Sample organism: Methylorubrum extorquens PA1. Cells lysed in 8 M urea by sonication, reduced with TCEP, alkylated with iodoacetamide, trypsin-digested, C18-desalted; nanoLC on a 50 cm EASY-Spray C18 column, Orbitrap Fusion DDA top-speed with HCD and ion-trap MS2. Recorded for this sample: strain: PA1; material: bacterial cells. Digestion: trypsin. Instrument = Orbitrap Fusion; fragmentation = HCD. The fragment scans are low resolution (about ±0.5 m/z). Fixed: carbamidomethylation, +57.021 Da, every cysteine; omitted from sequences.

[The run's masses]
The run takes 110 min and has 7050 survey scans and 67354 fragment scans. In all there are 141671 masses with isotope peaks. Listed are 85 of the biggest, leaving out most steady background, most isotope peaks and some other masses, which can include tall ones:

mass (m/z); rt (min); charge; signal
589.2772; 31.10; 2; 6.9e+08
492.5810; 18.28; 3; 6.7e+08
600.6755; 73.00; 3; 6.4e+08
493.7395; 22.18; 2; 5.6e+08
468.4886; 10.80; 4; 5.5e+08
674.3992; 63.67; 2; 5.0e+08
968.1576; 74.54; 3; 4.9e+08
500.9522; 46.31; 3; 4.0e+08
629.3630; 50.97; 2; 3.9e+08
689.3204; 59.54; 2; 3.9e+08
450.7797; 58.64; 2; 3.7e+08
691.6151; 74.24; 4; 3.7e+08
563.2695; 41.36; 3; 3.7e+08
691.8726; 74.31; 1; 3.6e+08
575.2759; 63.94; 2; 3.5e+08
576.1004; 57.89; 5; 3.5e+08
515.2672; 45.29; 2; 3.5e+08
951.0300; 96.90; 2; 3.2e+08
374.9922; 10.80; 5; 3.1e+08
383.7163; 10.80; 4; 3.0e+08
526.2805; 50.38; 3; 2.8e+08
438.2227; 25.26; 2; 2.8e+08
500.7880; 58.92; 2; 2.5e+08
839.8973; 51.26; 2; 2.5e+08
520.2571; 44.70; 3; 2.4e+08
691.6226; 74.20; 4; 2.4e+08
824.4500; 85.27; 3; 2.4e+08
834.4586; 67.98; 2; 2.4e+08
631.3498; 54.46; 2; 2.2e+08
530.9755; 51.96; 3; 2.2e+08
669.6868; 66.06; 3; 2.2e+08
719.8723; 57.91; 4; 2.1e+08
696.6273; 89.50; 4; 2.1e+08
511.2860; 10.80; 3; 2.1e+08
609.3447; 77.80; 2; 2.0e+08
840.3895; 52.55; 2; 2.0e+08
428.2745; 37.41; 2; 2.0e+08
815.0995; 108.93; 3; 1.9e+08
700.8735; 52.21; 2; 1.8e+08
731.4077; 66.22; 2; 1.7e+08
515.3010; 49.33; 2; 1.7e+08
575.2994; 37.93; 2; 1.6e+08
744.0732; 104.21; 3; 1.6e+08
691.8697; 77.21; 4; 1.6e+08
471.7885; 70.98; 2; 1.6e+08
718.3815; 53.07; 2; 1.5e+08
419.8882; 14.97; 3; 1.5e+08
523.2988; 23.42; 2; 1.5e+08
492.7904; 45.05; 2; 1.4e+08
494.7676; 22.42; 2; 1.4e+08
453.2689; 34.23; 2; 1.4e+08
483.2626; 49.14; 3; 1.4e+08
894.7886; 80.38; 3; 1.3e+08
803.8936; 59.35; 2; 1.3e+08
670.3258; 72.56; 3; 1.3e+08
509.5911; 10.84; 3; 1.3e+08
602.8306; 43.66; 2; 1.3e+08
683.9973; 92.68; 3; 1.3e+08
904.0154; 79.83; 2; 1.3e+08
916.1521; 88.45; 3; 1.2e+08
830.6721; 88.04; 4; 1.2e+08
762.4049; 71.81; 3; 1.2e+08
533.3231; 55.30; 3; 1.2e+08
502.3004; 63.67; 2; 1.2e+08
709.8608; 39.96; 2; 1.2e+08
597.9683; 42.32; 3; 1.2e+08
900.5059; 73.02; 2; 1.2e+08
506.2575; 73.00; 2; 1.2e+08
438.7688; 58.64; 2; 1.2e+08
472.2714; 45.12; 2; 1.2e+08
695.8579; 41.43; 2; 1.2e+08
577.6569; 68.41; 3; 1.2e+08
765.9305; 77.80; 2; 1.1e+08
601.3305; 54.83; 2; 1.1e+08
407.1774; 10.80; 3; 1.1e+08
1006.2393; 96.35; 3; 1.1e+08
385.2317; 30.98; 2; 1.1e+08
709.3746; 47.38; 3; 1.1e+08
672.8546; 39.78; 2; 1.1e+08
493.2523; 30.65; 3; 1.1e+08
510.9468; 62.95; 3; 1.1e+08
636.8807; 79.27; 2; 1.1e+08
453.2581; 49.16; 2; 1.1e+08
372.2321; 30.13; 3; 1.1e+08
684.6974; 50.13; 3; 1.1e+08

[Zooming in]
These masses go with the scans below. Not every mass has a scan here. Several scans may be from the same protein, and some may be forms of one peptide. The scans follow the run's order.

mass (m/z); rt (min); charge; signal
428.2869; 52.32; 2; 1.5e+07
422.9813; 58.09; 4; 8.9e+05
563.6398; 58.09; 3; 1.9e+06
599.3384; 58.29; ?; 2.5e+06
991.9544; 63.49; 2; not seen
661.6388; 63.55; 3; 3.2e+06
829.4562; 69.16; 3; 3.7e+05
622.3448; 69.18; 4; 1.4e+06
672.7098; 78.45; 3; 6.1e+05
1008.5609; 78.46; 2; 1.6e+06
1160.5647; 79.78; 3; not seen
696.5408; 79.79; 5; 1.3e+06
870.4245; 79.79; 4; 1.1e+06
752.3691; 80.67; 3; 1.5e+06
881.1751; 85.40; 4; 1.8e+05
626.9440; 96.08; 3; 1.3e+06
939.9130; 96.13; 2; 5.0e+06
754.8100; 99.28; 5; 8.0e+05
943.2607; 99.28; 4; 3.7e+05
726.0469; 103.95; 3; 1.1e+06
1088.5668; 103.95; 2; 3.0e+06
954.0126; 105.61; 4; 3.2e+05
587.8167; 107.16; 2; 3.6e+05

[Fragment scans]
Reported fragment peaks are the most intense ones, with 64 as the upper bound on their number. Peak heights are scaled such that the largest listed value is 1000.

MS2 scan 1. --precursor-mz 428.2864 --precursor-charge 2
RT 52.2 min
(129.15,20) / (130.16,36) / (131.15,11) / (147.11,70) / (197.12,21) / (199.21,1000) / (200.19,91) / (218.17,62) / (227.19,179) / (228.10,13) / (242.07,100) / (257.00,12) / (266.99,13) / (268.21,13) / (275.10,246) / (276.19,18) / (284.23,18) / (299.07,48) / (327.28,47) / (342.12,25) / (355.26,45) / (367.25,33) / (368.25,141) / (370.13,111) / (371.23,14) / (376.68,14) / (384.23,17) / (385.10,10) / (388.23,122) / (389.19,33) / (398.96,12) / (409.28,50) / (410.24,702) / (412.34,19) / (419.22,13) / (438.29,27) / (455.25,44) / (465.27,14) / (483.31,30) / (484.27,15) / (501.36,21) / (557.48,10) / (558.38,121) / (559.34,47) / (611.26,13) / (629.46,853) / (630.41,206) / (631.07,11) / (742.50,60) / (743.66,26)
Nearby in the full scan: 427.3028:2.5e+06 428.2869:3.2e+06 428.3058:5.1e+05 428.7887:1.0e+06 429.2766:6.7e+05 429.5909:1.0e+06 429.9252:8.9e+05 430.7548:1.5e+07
Possible peptides:
- LIAGLIGAK	0.99
Peak annotations: 129.15 y1-18, 130.16 y1-17, 147.11 y1, 199.21 a2, 218.17 y2, 227.19 b2, 275.10 y3, 327.28 a4, 355.26 b4, 388.23 y4, 389.19 y4 M+1, 483.31 y5-18, 501.36 y5, 558.38 y6, 559.34 y6 M+1, 629.46 y7, 630.41 y7 M+1, 742.50 y8, 743.66 y8 M+1

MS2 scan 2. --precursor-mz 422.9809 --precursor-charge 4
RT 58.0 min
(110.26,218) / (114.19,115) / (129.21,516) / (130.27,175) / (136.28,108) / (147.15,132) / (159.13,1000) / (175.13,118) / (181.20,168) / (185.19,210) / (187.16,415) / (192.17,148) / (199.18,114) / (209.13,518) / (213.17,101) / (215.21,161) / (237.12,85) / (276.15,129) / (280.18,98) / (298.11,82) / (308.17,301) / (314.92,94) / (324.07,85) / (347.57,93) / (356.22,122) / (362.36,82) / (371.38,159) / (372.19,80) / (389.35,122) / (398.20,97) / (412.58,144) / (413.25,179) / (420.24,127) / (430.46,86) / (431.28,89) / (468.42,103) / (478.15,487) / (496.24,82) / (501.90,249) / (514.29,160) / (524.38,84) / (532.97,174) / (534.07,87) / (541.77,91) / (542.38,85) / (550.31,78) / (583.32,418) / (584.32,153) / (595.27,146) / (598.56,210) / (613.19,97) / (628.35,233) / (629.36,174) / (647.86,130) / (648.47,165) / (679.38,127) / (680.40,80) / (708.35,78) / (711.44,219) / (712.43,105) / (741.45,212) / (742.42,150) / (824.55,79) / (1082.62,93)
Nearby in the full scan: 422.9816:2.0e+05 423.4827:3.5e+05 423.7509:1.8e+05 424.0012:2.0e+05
Possible peptides:
- SVAHVIEEIKYCLK	0.99
Peak annotations: 110.26 immonium H, 129.21 y1-18, 136.28 immonium Y, 147.15 y1, 159.13 a2, 187.16 b2, 420.24 y3, 478.15 y11^3+, 501.90 y12^3+, 541.77 y8^2+, 583.32 y4, 584.32 y4 M+1, 598.56 y9^2+, 647.86 y10^2+, 711.44 y5, 712.43 y5 M+1, 824.55 y6, 1082.62 y8

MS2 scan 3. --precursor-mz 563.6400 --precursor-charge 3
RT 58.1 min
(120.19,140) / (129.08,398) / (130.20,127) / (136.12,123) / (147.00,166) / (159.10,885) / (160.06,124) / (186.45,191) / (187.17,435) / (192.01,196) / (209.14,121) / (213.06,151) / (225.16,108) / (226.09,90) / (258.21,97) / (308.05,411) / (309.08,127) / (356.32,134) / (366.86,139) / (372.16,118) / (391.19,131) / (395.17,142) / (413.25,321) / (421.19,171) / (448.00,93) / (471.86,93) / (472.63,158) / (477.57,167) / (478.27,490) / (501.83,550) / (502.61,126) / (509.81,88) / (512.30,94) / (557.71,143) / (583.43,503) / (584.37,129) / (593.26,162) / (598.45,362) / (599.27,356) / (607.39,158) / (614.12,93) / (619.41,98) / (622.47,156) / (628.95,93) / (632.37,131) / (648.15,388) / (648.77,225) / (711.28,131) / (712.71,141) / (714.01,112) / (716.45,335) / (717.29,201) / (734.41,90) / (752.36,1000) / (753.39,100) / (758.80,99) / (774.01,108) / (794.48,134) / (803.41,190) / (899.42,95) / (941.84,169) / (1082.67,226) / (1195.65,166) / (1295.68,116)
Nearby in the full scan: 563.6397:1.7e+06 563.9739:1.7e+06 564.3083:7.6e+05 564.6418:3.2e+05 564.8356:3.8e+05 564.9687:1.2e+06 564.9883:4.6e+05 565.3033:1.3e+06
Same neutral mass as scan 2, in a different charge state and at about the same time. Shared peaks include scan 2's y1, y4, y5, y8, y9^2+, y10^2+, y11^3+ and y12^3+.
Possible peptides:
- SVAHVIEEIKYCLK	0.99
Peak annotations: 129.08 y1-18, 136.12 immonium Y, 147.00 y1, 159.10 a2, 187.17 b2, 258.21 b3, 395.17 b4, 477.57 y7^2+ or b12^3+, 478.27 y11^3+, 501.83 y12^3+, 557.71 precursor-18^3+, 583.43 y4, 584.37 y4 M+1, 598.45 y9^2+, 607.39 b6, 648.15 y10^2+, 711.28 y5, 716.45 y11^2+, 752.36 y12^2+, 1082.67 y8, 1195.65 y9

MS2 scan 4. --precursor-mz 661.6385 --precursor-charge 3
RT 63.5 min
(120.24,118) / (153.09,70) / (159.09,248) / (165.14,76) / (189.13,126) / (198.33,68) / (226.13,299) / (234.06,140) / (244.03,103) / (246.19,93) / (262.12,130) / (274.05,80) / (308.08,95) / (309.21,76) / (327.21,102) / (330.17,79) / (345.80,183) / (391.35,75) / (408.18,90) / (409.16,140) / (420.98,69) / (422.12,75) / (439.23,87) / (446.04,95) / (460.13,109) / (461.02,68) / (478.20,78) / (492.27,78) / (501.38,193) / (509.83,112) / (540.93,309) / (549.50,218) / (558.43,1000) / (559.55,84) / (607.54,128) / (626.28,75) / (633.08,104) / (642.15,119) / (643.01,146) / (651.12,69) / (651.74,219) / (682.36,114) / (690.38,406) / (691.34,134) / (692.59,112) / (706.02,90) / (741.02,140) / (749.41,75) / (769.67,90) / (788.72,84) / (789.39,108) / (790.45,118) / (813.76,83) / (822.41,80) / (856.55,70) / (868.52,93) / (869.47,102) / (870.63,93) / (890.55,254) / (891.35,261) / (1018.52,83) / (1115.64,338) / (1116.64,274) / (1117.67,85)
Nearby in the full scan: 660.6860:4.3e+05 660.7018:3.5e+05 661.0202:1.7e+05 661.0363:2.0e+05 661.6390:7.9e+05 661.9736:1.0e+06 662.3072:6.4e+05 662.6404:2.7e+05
Possible peptides:
- CTFCLWPQTVGGHTYR	0.99
Peak annotations: 120.24 immonium F, 159.09 immonium W, 234.06 a2, 262.12 b2, 345.80 y6^2+, 409.16 b3, 439.23 y3, 446.04 y8^2+, 509.83 y9^2+, 558.43 y10^2+, 682.36 b5, 690.38 y6, 691.34 y6 M+1, 789.39 y7, 868.52 b6, 890.55 y8, 1018.52 y9, 1115.64 y10, 1116.64 y10 M+1

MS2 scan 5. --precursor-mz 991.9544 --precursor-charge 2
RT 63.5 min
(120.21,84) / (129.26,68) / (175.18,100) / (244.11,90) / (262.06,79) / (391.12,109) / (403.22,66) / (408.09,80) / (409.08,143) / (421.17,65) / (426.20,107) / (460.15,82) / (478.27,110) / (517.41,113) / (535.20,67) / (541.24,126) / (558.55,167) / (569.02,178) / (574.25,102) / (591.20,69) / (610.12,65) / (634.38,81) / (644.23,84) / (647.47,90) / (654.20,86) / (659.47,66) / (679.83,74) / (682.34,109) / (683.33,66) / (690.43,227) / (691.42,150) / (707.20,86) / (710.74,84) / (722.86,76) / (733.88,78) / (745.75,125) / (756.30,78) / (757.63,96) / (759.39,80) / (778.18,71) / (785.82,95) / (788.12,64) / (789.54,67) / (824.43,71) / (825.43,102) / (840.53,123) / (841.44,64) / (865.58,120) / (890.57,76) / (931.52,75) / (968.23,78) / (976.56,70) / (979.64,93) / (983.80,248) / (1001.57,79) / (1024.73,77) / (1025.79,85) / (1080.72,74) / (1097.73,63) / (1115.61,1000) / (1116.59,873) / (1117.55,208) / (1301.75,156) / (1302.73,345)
The same neutral mass as scan 4, in a different charge state and at about the same time. The peaks in common include that scan's b2, b3, b5, y6, y7, y8, y10 and y10^2+.
Possible peptides:
- CTFCLWPQTVGGHTYR	0.99
Peak annotations: 120.21 immonium F, 175.18 y1, 244.11 b2-18, 262.06 b2, 391.12 b3-18, 409.08 b3, 541.24 a4, 558.55 y10^2+, 682.34 b5, 690.43 y6, 788.12 y13^2+, 789.54 y7, 890.57 y8, 1001.57 y9-17, 1097.73 y10-18, 1115.61 y10, 1116.59 y10 M+1, 1301.75 y11

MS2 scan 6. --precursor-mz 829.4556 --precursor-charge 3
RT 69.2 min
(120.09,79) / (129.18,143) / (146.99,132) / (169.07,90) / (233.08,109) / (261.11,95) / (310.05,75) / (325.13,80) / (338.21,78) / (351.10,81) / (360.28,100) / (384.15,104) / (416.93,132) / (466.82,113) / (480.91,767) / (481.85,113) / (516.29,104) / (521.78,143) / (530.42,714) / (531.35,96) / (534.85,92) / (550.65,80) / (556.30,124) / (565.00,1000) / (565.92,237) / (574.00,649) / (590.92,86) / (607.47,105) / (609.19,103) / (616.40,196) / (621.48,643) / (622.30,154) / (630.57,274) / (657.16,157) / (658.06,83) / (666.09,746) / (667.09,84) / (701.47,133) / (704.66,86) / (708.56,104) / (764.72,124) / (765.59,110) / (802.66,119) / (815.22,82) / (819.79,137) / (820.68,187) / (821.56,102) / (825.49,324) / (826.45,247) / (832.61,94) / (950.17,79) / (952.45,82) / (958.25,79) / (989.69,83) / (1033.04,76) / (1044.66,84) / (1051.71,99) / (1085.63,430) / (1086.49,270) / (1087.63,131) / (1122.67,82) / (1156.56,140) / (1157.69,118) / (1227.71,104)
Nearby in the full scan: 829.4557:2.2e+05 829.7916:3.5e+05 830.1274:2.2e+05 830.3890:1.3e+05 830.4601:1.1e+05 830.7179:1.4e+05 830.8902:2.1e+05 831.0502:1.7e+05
Possible peptides:
- RINPHTIQVSLAAPYPGTFLYK	0.99
Peak annotations: 120.09 immonium F, 129.18 a1 or y1-18, 146.99 y1, 310.05 y2, 360.28 b6^2+, 384.15 b3, 416.93 b7^2+, 480.91 b8^2+, 530.42 b9^2+, 574.00 b10^2+, 621.48 b11-18^2+, 630.57 b11^2+, 666.09 b12^2+, 701.47 b13^2+ or b6-18, 825.49 y7, 832.61 b7, 950.17 b18-18^2+, 1033.04 b19^2+, 1085.63 y9, 1086.49 y9 M+1, 1156.56 y10, 1157.69 y10 M+1, 1227.71 y11

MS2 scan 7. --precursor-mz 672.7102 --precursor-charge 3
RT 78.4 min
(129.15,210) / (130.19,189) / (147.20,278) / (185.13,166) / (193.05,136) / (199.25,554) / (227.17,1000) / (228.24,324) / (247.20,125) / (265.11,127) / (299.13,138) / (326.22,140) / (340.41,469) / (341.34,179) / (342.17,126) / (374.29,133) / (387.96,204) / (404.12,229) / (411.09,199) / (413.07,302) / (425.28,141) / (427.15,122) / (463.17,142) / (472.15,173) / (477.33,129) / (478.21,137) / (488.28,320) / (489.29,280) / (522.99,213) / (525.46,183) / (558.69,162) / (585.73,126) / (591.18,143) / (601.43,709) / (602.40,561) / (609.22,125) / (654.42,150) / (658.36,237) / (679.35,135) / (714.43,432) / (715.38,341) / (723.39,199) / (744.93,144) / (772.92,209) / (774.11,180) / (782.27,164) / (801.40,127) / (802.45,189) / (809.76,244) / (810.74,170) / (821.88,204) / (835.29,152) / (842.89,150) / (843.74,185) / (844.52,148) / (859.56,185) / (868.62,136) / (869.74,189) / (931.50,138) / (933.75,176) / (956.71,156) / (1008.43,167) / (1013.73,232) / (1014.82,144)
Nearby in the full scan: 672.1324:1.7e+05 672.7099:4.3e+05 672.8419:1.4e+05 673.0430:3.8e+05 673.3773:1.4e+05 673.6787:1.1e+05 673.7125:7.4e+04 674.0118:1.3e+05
Possible peptides:
- LLLVGYESGNQQILNNIK	0.99
Peak annotations: 129.15 y1-18, 147.20 y1, 199.25 a2, 227.17 b2, 340.41 b3, 374.29 y3, 488.28 y4, 601.43 y5, 679.35 y12^2+, 714.43 y6, 821.88 b15^2+

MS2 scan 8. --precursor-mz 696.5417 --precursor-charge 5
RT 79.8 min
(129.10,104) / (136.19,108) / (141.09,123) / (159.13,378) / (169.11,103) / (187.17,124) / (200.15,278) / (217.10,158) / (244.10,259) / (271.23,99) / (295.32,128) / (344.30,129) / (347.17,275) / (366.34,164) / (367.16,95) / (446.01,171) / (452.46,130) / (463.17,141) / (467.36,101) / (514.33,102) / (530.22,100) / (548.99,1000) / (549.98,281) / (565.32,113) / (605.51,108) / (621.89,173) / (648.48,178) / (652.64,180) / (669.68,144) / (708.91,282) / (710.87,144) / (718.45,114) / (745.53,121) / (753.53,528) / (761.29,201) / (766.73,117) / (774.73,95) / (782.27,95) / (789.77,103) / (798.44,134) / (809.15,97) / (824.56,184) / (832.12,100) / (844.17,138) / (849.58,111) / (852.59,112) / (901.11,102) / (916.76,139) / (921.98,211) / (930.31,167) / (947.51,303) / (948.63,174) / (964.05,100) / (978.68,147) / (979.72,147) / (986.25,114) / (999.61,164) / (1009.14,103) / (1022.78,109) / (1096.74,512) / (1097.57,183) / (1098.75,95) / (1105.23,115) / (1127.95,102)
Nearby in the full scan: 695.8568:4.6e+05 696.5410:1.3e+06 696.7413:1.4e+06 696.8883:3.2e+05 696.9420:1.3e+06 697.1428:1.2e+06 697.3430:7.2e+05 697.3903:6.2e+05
Possible peptides:
- DANGVVVHNEDREIMTDMDQLPFVTSVYKR	0.90
Peak annotations: 136.19 immonium Y, 159.13 a2, 169.11 b2-18, 187.17 b2, 548.99 y9^2+, 565.32 y4, 605.51 y10^2+, 652.64 y5, 669.68 y11^2+, 718.45 b13^2+, 753.53 y6, 852.59 y7, 999.61 y8, 1022.78 y17^2+, 1096.74 y9, 1097.57 y9 M+1

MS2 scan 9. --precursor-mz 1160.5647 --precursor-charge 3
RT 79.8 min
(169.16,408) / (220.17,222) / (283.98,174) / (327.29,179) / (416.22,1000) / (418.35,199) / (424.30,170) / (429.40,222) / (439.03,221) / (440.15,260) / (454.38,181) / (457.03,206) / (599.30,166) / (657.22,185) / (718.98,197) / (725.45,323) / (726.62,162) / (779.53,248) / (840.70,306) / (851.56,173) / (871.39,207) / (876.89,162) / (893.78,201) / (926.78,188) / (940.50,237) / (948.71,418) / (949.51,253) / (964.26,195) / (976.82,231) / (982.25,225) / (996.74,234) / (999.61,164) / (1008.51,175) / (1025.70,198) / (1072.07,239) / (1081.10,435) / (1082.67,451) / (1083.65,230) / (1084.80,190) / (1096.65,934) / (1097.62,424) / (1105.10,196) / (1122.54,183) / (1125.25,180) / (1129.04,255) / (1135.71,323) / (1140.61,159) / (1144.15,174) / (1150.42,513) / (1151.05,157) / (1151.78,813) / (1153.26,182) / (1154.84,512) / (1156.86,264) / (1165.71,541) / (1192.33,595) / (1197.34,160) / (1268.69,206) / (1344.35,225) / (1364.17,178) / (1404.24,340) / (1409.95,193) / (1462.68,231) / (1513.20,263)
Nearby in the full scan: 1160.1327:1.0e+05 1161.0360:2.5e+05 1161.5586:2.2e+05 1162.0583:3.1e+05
Possible peptides:
- DANGVVVHNEDREIMTDMDQLPFVTSVYKR selected as M+1	0.30
- DANGVVVHN(+0.98)EDREIMTDMDQLPFVTSVYKR	0.10
Peak annotations, taking the likeliest candidate: 169.16 b2-18, 440.15 b5-17, 457.03 b5, 725.45 y18^3+, 840.70 b15^2+, 948.71 b17^2+, 999.61 y8, 1008.51 y25^3+, 1096.65 y9, 1097.62 y9 M+1, 1135.71 b20^2+, 1150.42 b11, 1192.33 b21^2+, 1344.35 y22^2+, 1462.68 y24^2+

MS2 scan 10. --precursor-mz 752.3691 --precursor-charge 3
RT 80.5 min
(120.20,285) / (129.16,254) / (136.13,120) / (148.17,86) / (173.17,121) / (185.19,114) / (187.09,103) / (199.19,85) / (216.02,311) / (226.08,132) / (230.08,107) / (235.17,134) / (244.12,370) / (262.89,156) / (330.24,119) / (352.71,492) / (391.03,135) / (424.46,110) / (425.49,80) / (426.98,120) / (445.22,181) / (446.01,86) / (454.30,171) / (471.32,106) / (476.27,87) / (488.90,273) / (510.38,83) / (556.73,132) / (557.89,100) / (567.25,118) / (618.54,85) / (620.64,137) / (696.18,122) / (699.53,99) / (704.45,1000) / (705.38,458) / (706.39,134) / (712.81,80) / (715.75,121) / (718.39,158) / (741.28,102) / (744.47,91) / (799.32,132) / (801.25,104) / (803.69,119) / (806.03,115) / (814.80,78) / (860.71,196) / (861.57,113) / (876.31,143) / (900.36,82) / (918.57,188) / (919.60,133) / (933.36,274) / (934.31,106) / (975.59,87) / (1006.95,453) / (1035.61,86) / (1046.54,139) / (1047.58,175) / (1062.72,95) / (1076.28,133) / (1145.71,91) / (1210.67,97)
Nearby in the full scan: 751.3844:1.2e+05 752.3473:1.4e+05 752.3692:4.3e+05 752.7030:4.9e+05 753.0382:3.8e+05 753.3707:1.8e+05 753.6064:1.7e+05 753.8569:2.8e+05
Possible peptides:
- NEFDFTVKEVADGVPMSEIK	0.99
Peak annotations: 120.20 immonium F, 129.16 y1-18, 216.02 a2, 226.08 b2-18, 244.12 b2, 352.71 y6^2+, 391.03 b3, 476.27 y4, 704.45 y6, 705.38 y6 M+1, 933.36 y17^2+, 975.59 y9, 1006.95 y18^2+, 1046.54 y10, 1145.71 y11

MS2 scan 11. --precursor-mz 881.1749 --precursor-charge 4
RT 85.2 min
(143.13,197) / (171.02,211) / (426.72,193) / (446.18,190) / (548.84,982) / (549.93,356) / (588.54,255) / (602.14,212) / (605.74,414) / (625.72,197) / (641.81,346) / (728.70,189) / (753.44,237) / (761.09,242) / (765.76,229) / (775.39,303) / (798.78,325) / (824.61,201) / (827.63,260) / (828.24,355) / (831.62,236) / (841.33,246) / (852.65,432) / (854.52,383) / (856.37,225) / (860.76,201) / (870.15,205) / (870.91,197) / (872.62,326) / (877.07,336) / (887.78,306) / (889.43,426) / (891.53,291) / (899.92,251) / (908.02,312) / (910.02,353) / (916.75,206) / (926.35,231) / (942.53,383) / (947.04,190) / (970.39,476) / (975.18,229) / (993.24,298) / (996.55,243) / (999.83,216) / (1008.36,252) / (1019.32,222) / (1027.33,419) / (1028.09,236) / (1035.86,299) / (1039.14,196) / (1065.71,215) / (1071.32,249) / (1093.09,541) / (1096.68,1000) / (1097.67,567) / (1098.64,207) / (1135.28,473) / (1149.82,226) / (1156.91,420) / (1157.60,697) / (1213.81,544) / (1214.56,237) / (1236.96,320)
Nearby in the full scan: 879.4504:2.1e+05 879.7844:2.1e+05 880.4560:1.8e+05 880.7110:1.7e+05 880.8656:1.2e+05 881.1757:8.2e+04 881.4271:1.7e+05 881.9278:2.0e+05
Possible peptides: none found

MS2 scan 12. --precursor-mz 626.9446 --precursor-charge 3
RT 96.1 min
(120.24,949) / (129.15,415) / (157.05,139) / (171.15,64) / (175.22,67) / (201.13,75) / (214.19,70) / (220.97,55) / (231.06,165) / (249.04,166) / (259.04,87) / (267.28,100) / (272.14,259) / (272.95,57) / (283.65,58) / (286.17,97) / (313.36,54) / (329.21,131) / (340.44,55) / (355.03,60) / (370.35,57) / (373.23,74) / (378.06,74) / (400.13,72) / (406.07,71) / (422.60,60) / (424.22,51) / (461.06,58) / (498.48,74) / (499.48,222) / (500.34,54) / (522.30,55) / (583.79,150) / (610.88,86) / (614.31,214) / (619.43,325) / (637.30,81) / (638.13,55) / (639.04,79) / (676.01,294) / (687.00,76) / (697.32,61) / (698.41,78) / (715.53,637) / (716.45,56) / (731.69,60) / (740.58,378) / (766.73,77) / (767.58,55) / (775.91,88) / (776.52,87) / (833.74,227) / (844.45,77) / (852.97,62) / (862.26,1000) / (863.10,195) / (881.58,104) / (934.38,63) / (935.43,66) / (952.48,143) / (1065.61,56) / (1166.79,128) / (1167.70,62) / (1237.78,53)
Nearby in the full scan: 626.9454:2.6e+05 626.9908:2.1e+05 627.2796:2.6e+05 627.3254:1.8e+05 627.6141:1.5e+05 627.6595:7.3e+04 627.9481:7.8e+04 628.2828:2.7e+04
Possible peptides:
- EFFFDDDTFTDNLPR	0.99
Peak annotations: 120.24 immonium F, 157.05 y1-18, 175.22 y1, 249.04 a2, 259.04 b2-18, 272.14 y2, 286.17 b4^2+, 406.07 b3-18, 424.22 b3, 499.48 y4, 614.31 y5, 697.32 y6-18, 698.41 y6-17, 715.53 y6, 716.45 y6 M+1, 852.97 b14^2+, 862.26 y7, 863.10 y7 M+1

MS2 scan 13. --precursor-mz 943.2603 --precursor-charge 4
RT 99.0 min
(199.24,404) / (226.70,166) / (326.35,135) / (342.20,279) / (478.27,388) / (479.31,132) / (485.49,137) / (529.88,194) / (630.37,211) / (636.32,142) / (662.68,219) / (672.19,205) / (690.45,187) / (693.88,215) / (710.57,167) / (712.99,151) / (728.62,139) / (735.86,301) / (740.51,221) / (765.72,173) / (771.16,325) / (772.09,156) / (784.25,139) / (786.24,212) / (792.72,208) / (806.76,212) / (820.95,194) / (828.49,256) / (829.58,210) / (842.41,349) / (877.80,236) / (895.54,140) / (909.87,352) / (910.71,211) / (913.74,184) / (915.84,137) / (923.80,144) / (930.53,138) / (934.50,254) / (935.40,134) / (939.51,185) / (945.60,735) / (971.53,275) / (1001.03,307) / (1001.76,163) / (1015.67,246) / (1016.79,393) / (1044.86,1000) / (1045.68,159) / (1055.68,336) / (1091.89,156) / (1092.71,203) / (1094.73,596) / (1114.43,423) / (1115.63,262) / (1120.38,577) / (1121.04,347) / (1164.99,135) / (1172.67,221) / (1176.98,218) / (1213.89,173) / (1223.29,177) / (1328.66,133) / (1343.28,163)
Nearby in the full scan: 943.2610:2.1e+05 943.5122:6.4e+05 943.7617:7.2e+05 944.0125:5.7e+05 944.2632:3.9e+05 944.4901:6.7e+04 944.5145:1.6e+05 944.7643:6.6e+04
Possible peptides:
- LIDAPPHNIKLEEIVAQANDFDLVVLHTSVPSFK	0.99
Peak annotations: 199.24 a2, 342.20 b3, 478.27 y4, 479.31 y4 M+1, 630.37 y17^3+, 735.86 b13^2+, 792.72 b14^2+, 842.41 b15^2+, 971.53 b9, 1015.67 y9, 1044.86 y19^2+, 1091.89 b20^2+, 1114.43 y10, 1115.63 y10 M+1, 1120.38 y30^3+, 1164.99 b21^2+, 1328.66 b24^2+

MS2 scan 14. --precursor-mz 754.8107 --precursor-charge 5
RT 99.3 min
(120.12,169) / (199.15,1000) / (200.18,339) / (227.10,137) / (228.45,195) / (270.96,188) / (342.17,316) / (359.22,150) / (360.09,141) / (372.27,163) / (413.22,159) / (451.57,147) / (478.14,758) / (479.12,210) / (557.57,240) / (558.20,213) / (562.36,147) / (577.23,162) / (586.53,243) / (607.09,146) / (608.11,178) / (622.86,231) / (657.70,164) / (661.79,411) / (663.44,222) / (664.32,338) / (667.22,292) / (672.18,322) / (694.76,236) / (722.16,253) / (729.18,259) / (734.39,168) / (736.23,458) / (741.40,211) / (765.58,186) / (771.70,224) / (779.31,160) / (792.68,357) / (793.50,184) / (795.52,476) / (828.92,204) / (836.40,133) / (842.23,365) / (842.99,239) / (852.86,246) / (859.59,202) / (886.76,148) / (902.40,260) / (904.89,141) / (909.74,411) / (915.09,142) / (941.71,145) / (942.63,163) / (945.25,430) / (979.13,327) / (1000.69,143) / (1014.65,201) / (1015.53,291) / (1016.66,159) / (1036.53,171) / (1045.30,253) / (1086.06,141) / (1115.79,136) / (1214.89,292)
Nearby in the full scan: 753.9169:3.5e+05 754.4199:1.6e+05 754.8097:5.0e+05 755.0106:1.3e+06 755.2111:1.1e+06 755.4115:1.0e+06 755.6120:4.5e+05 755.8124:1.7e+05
Same neutral mass as scan 13, in a different charge state and at about the same time. The peaks in common include scan 13's b3, b13^2+, b14^2+, b15^2+, y4 and y9.
Possible peptides:
- LIDAPPHNIKLEEIVAQANDFDLVVLHTSVPSFK	0.99
Peak annotations: 120.12 immonium F, 199.15 a2, 227.10 b2, 342.17 b3, 413.22 b4, 478.14 y4, 479.12 y4 M+1, 577.23 y5, 664.32 y6, 736.23 b13^2+, 792.68 b14^2+, 842.23 b15^2+, 902.40 y8, 909.74 y16^2+, 941.71 b17^2+, 945.25 y17^2+, 1015.53 y9, 1016.66 y9 M+1

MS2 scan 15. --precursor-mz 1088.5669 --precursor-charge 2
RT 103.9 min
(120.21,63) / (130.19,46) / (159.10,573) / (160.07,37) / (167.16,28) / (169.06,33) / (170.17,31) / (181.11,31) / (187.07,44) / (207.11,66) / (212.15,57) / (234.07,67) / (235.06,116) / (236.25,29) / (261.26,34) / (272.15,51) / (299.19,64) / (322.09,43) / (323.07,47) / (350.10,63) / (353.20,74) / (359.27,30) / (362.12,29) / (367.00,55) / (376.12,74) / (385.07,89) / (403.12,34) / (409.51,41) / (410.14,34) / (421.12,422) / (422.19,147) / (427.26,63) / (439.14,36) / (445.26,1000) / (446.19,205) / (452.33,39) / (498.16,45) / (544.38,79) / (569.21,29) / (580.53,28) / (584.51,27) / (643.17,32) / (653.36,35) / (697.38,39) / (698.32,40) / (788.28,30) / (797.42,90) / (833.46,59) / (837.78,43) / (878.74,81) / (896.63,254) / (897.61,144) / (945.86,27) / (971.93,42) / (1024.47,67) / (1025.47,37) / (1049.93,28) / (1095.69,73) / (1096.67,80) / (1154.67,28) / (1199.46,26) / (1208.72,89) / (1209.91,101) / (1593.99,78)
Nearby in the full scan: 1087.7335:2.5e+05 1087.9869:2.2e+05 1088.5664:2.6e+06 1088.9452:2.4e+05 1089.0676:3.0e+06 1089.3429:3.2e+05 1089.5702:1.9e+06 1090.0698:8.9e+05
Possible peptides:
- SFWYPTWLAQPAALVPNSK	0.99
Peak annotations: 120.21 immonium F, 130.19 y1-17, 159.10 immonium W, 207.11 a2, 234.07 y2, 235.06 b2, 403.12 b3-18, 421.12 b3, 422.19 b3 M+1, 427.26 y4-18, 445.26 y4, 446.19 y4 M+1, 544.38 y5, 653.36 a5, 797.42 y15^2+, 878.74 y16^2+, 896.63 y9, 897.61 y9 M+1, 1024.47 y10, 1025.47 y10 M+1, 1095.69 y11, 1208.72 y12

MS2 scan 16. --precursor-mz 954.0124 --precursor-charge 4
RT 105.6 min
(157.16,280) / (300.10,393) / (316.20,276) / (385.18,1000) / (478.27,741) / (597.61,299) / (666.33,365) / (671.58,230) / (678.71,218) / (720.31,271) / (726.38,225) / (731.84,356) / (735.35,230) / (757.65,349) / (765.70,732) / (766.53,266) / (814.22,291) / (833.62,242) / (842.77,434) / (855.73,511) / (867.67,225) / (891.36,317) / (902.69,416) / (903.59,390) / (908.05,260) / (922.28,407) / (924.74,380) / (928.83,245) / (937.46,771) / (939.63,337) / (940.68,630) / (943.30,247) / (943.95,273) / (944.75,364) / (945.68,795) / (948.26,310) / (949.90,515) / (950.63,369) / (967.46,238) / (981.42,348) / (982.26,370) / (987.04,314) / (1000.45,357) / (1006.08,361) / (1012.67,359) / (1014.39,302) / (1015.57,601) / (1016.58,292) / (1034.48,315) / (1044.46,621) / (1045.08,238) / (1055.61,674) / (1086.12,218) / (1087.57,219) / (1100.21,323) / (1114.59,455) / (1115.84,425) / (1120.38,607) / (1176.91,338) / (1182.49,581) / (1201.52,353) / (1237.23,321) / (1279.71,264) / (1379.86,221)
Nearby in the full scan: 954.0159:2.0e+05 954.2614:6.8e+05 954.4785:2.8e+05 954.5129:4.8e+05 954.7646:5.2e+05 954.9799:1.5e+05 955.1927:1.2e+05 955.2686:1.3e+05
Relative to scan 14, this peptide measures about 43.00 Da heavier. Shared peaks include that scan's y4 and y9. Shifted by that mass, divided by the ion's charge: scan 14's b3 to 385.18, b13^2+ to 757.65, b14^2+ to 814.22.
Possible peptides:
- (+43.01)-LIDAPPHNIKLEEIVAQANDFDLVVLHTSVPSFK	0.85
Peak annotations: 157.16 b1, 385.18 b3, 478.27 y4, 666.33 b18^3+, 757.65 b13^2+, 814.22 b14^2+, 867.67 b23^3+, 891.36 y24^3+, 949.90 precursor-18^4+, 1015.57 y9, 1016.58 y9 M+1, 1044.46 y19^2+, 1055.61 b19^2+, 1087.57 y29^3+, 1114.59 y10, 1279.71 y23^2+

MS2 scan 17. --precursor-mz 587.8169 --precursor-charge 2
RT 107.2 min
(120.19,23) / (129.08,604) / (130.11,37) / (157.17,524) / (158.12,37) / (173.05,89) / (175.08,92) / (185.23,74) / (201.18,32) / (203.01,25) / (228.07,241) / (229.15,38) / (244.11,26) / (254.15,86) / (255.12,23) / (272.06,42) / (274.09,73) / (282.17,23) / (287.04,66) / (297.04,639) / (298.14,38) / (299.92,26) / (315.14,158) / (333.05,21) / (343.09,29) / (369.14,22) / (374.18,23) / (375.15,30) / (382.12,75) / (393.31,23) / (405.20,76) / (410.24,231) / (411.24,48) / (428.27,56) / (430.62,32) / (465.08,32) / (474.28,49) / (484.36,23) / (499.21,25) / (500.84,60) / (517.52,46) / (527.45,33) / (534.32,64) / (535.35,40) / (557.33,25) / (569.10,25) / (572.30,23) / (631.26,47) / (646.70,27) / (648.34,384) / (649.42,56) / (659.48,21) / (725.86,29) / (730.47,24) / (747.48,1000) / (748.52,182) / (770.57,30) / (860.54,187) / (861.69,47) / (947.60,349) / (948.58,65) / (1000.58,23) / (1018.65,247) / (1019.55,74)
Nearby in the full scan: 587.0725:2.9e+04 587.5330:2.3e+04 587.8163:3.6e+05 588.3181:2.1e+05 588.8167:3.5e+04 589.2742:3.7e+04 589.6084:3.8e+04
Possible peptides:
- (+43.01)-IASIVNEMVR	0.85
Peak annotations: 129.08 a1, 157.17 b1, 175.08 y1, 228.07 b2, 274.09 y2, 297.04 b3-18, 315.14 b3, 405.20 y3, 410.24 b4-18, 411.24 b4-18 M+1, 428.27 b4, 527.45 b5, 534.32 y4, 631.26 y5-17, 648.34 y5, 649.42 y5 M+1, 730.47 y6-17, 747.48 y6, 748.52 y6 M+1, 770.57 b7, 860.54 y7, 861.69 y7 M+1, 947.60 y8, 948.58 y8 M+1, 1018.65 y9, 1019.55 y9 M+1

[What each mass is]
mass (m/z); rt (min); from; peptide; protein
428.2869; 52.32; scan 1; LIAGLIGAK; hpnJ
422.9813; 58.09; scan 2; SVAHVIEEIKYCLK; hpnJ
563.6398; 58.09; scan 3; SVAHVIEEIKYCLK; hpnJ
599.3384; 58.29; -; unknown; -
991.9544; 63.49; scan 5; CTFCLWPQTVGGHTYR; hpnJ
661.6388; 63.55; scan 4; CTFCLWPQTVGGHTYR; hpnJ
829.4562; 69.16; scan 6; RINPHTIQVSLAAPYPGTFLYK; hpnJ
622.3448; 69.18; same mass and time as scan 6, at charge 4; RINPHTIQVSLAAPYPGTFLYK; hpnJ
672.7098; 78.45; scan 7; LLLVGYESGNQQILNNIK; hpnJ
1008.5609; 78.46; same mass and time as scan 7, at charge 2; LLLVGYESGNQQILNNIK; hpnJ
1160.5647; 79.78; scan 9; DANGVVVHNEDREIMTDMDQLPFVTSVYKR selected as M+1 (only a guess); hpnJ, if the peptide is right
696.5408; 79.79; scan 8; DANGVVVHNEDREIMTDMDQLPFVTSVYKR; hpnJ
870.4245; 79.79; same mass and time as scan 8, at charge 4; DANGVVVHNEDREIMTDMDQLPFVTSVYKR; hpnJ
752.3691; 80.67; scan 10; NEFDFTVKEVADGVPMSEIK; hpnJ
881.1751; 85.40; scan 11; unknown; -
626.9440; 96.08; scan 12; EFFFDDDTFTDNLPR; hpnJ
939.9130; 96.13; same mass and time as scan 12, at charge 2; EFFFDDDTFTDNLPR; hpnJ
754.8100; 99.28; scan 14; LIDAPPHNIKLEEIVAQANDFDLVVLHTSVPSFK; hpnJ
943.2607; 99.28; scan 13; LIDAPPHNIKLEEIVAQANDFDLVVLHTSVPSFK; hpnJ
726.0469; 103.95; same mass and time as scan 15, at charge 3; SFWYPTWLAQPAALVPNSK; hpnJ
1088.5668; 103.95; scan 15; SFWYPTWLAQPAALVPNSK; hpnJ
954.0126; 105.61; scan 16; (+43.01)-LIDAPPHNIKLEEIVAQANDFDLVVLHTSVPSFK; hpnJ
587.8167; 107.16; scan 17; (+43.01)-IASIVNEMVR; hpnJ

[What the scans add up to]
- Scans 1, 2, 3, 4, 5, 6, 7, 8, 10, 12, 13, 14, 15, 16 and 17: 11 peptides of Hopanoid biosynthesis associated radical SAM protein HpnJ (hpnJ, A0A1S1P5S0, Methylorubrum extorquens). These scans cover residues 30-82, 98-106, 127-146, 152-181, 210-225, 228-241, 248-262, 300-317, 364-385 and 439-448 of its 474 residues. Scan 9 may belong here too.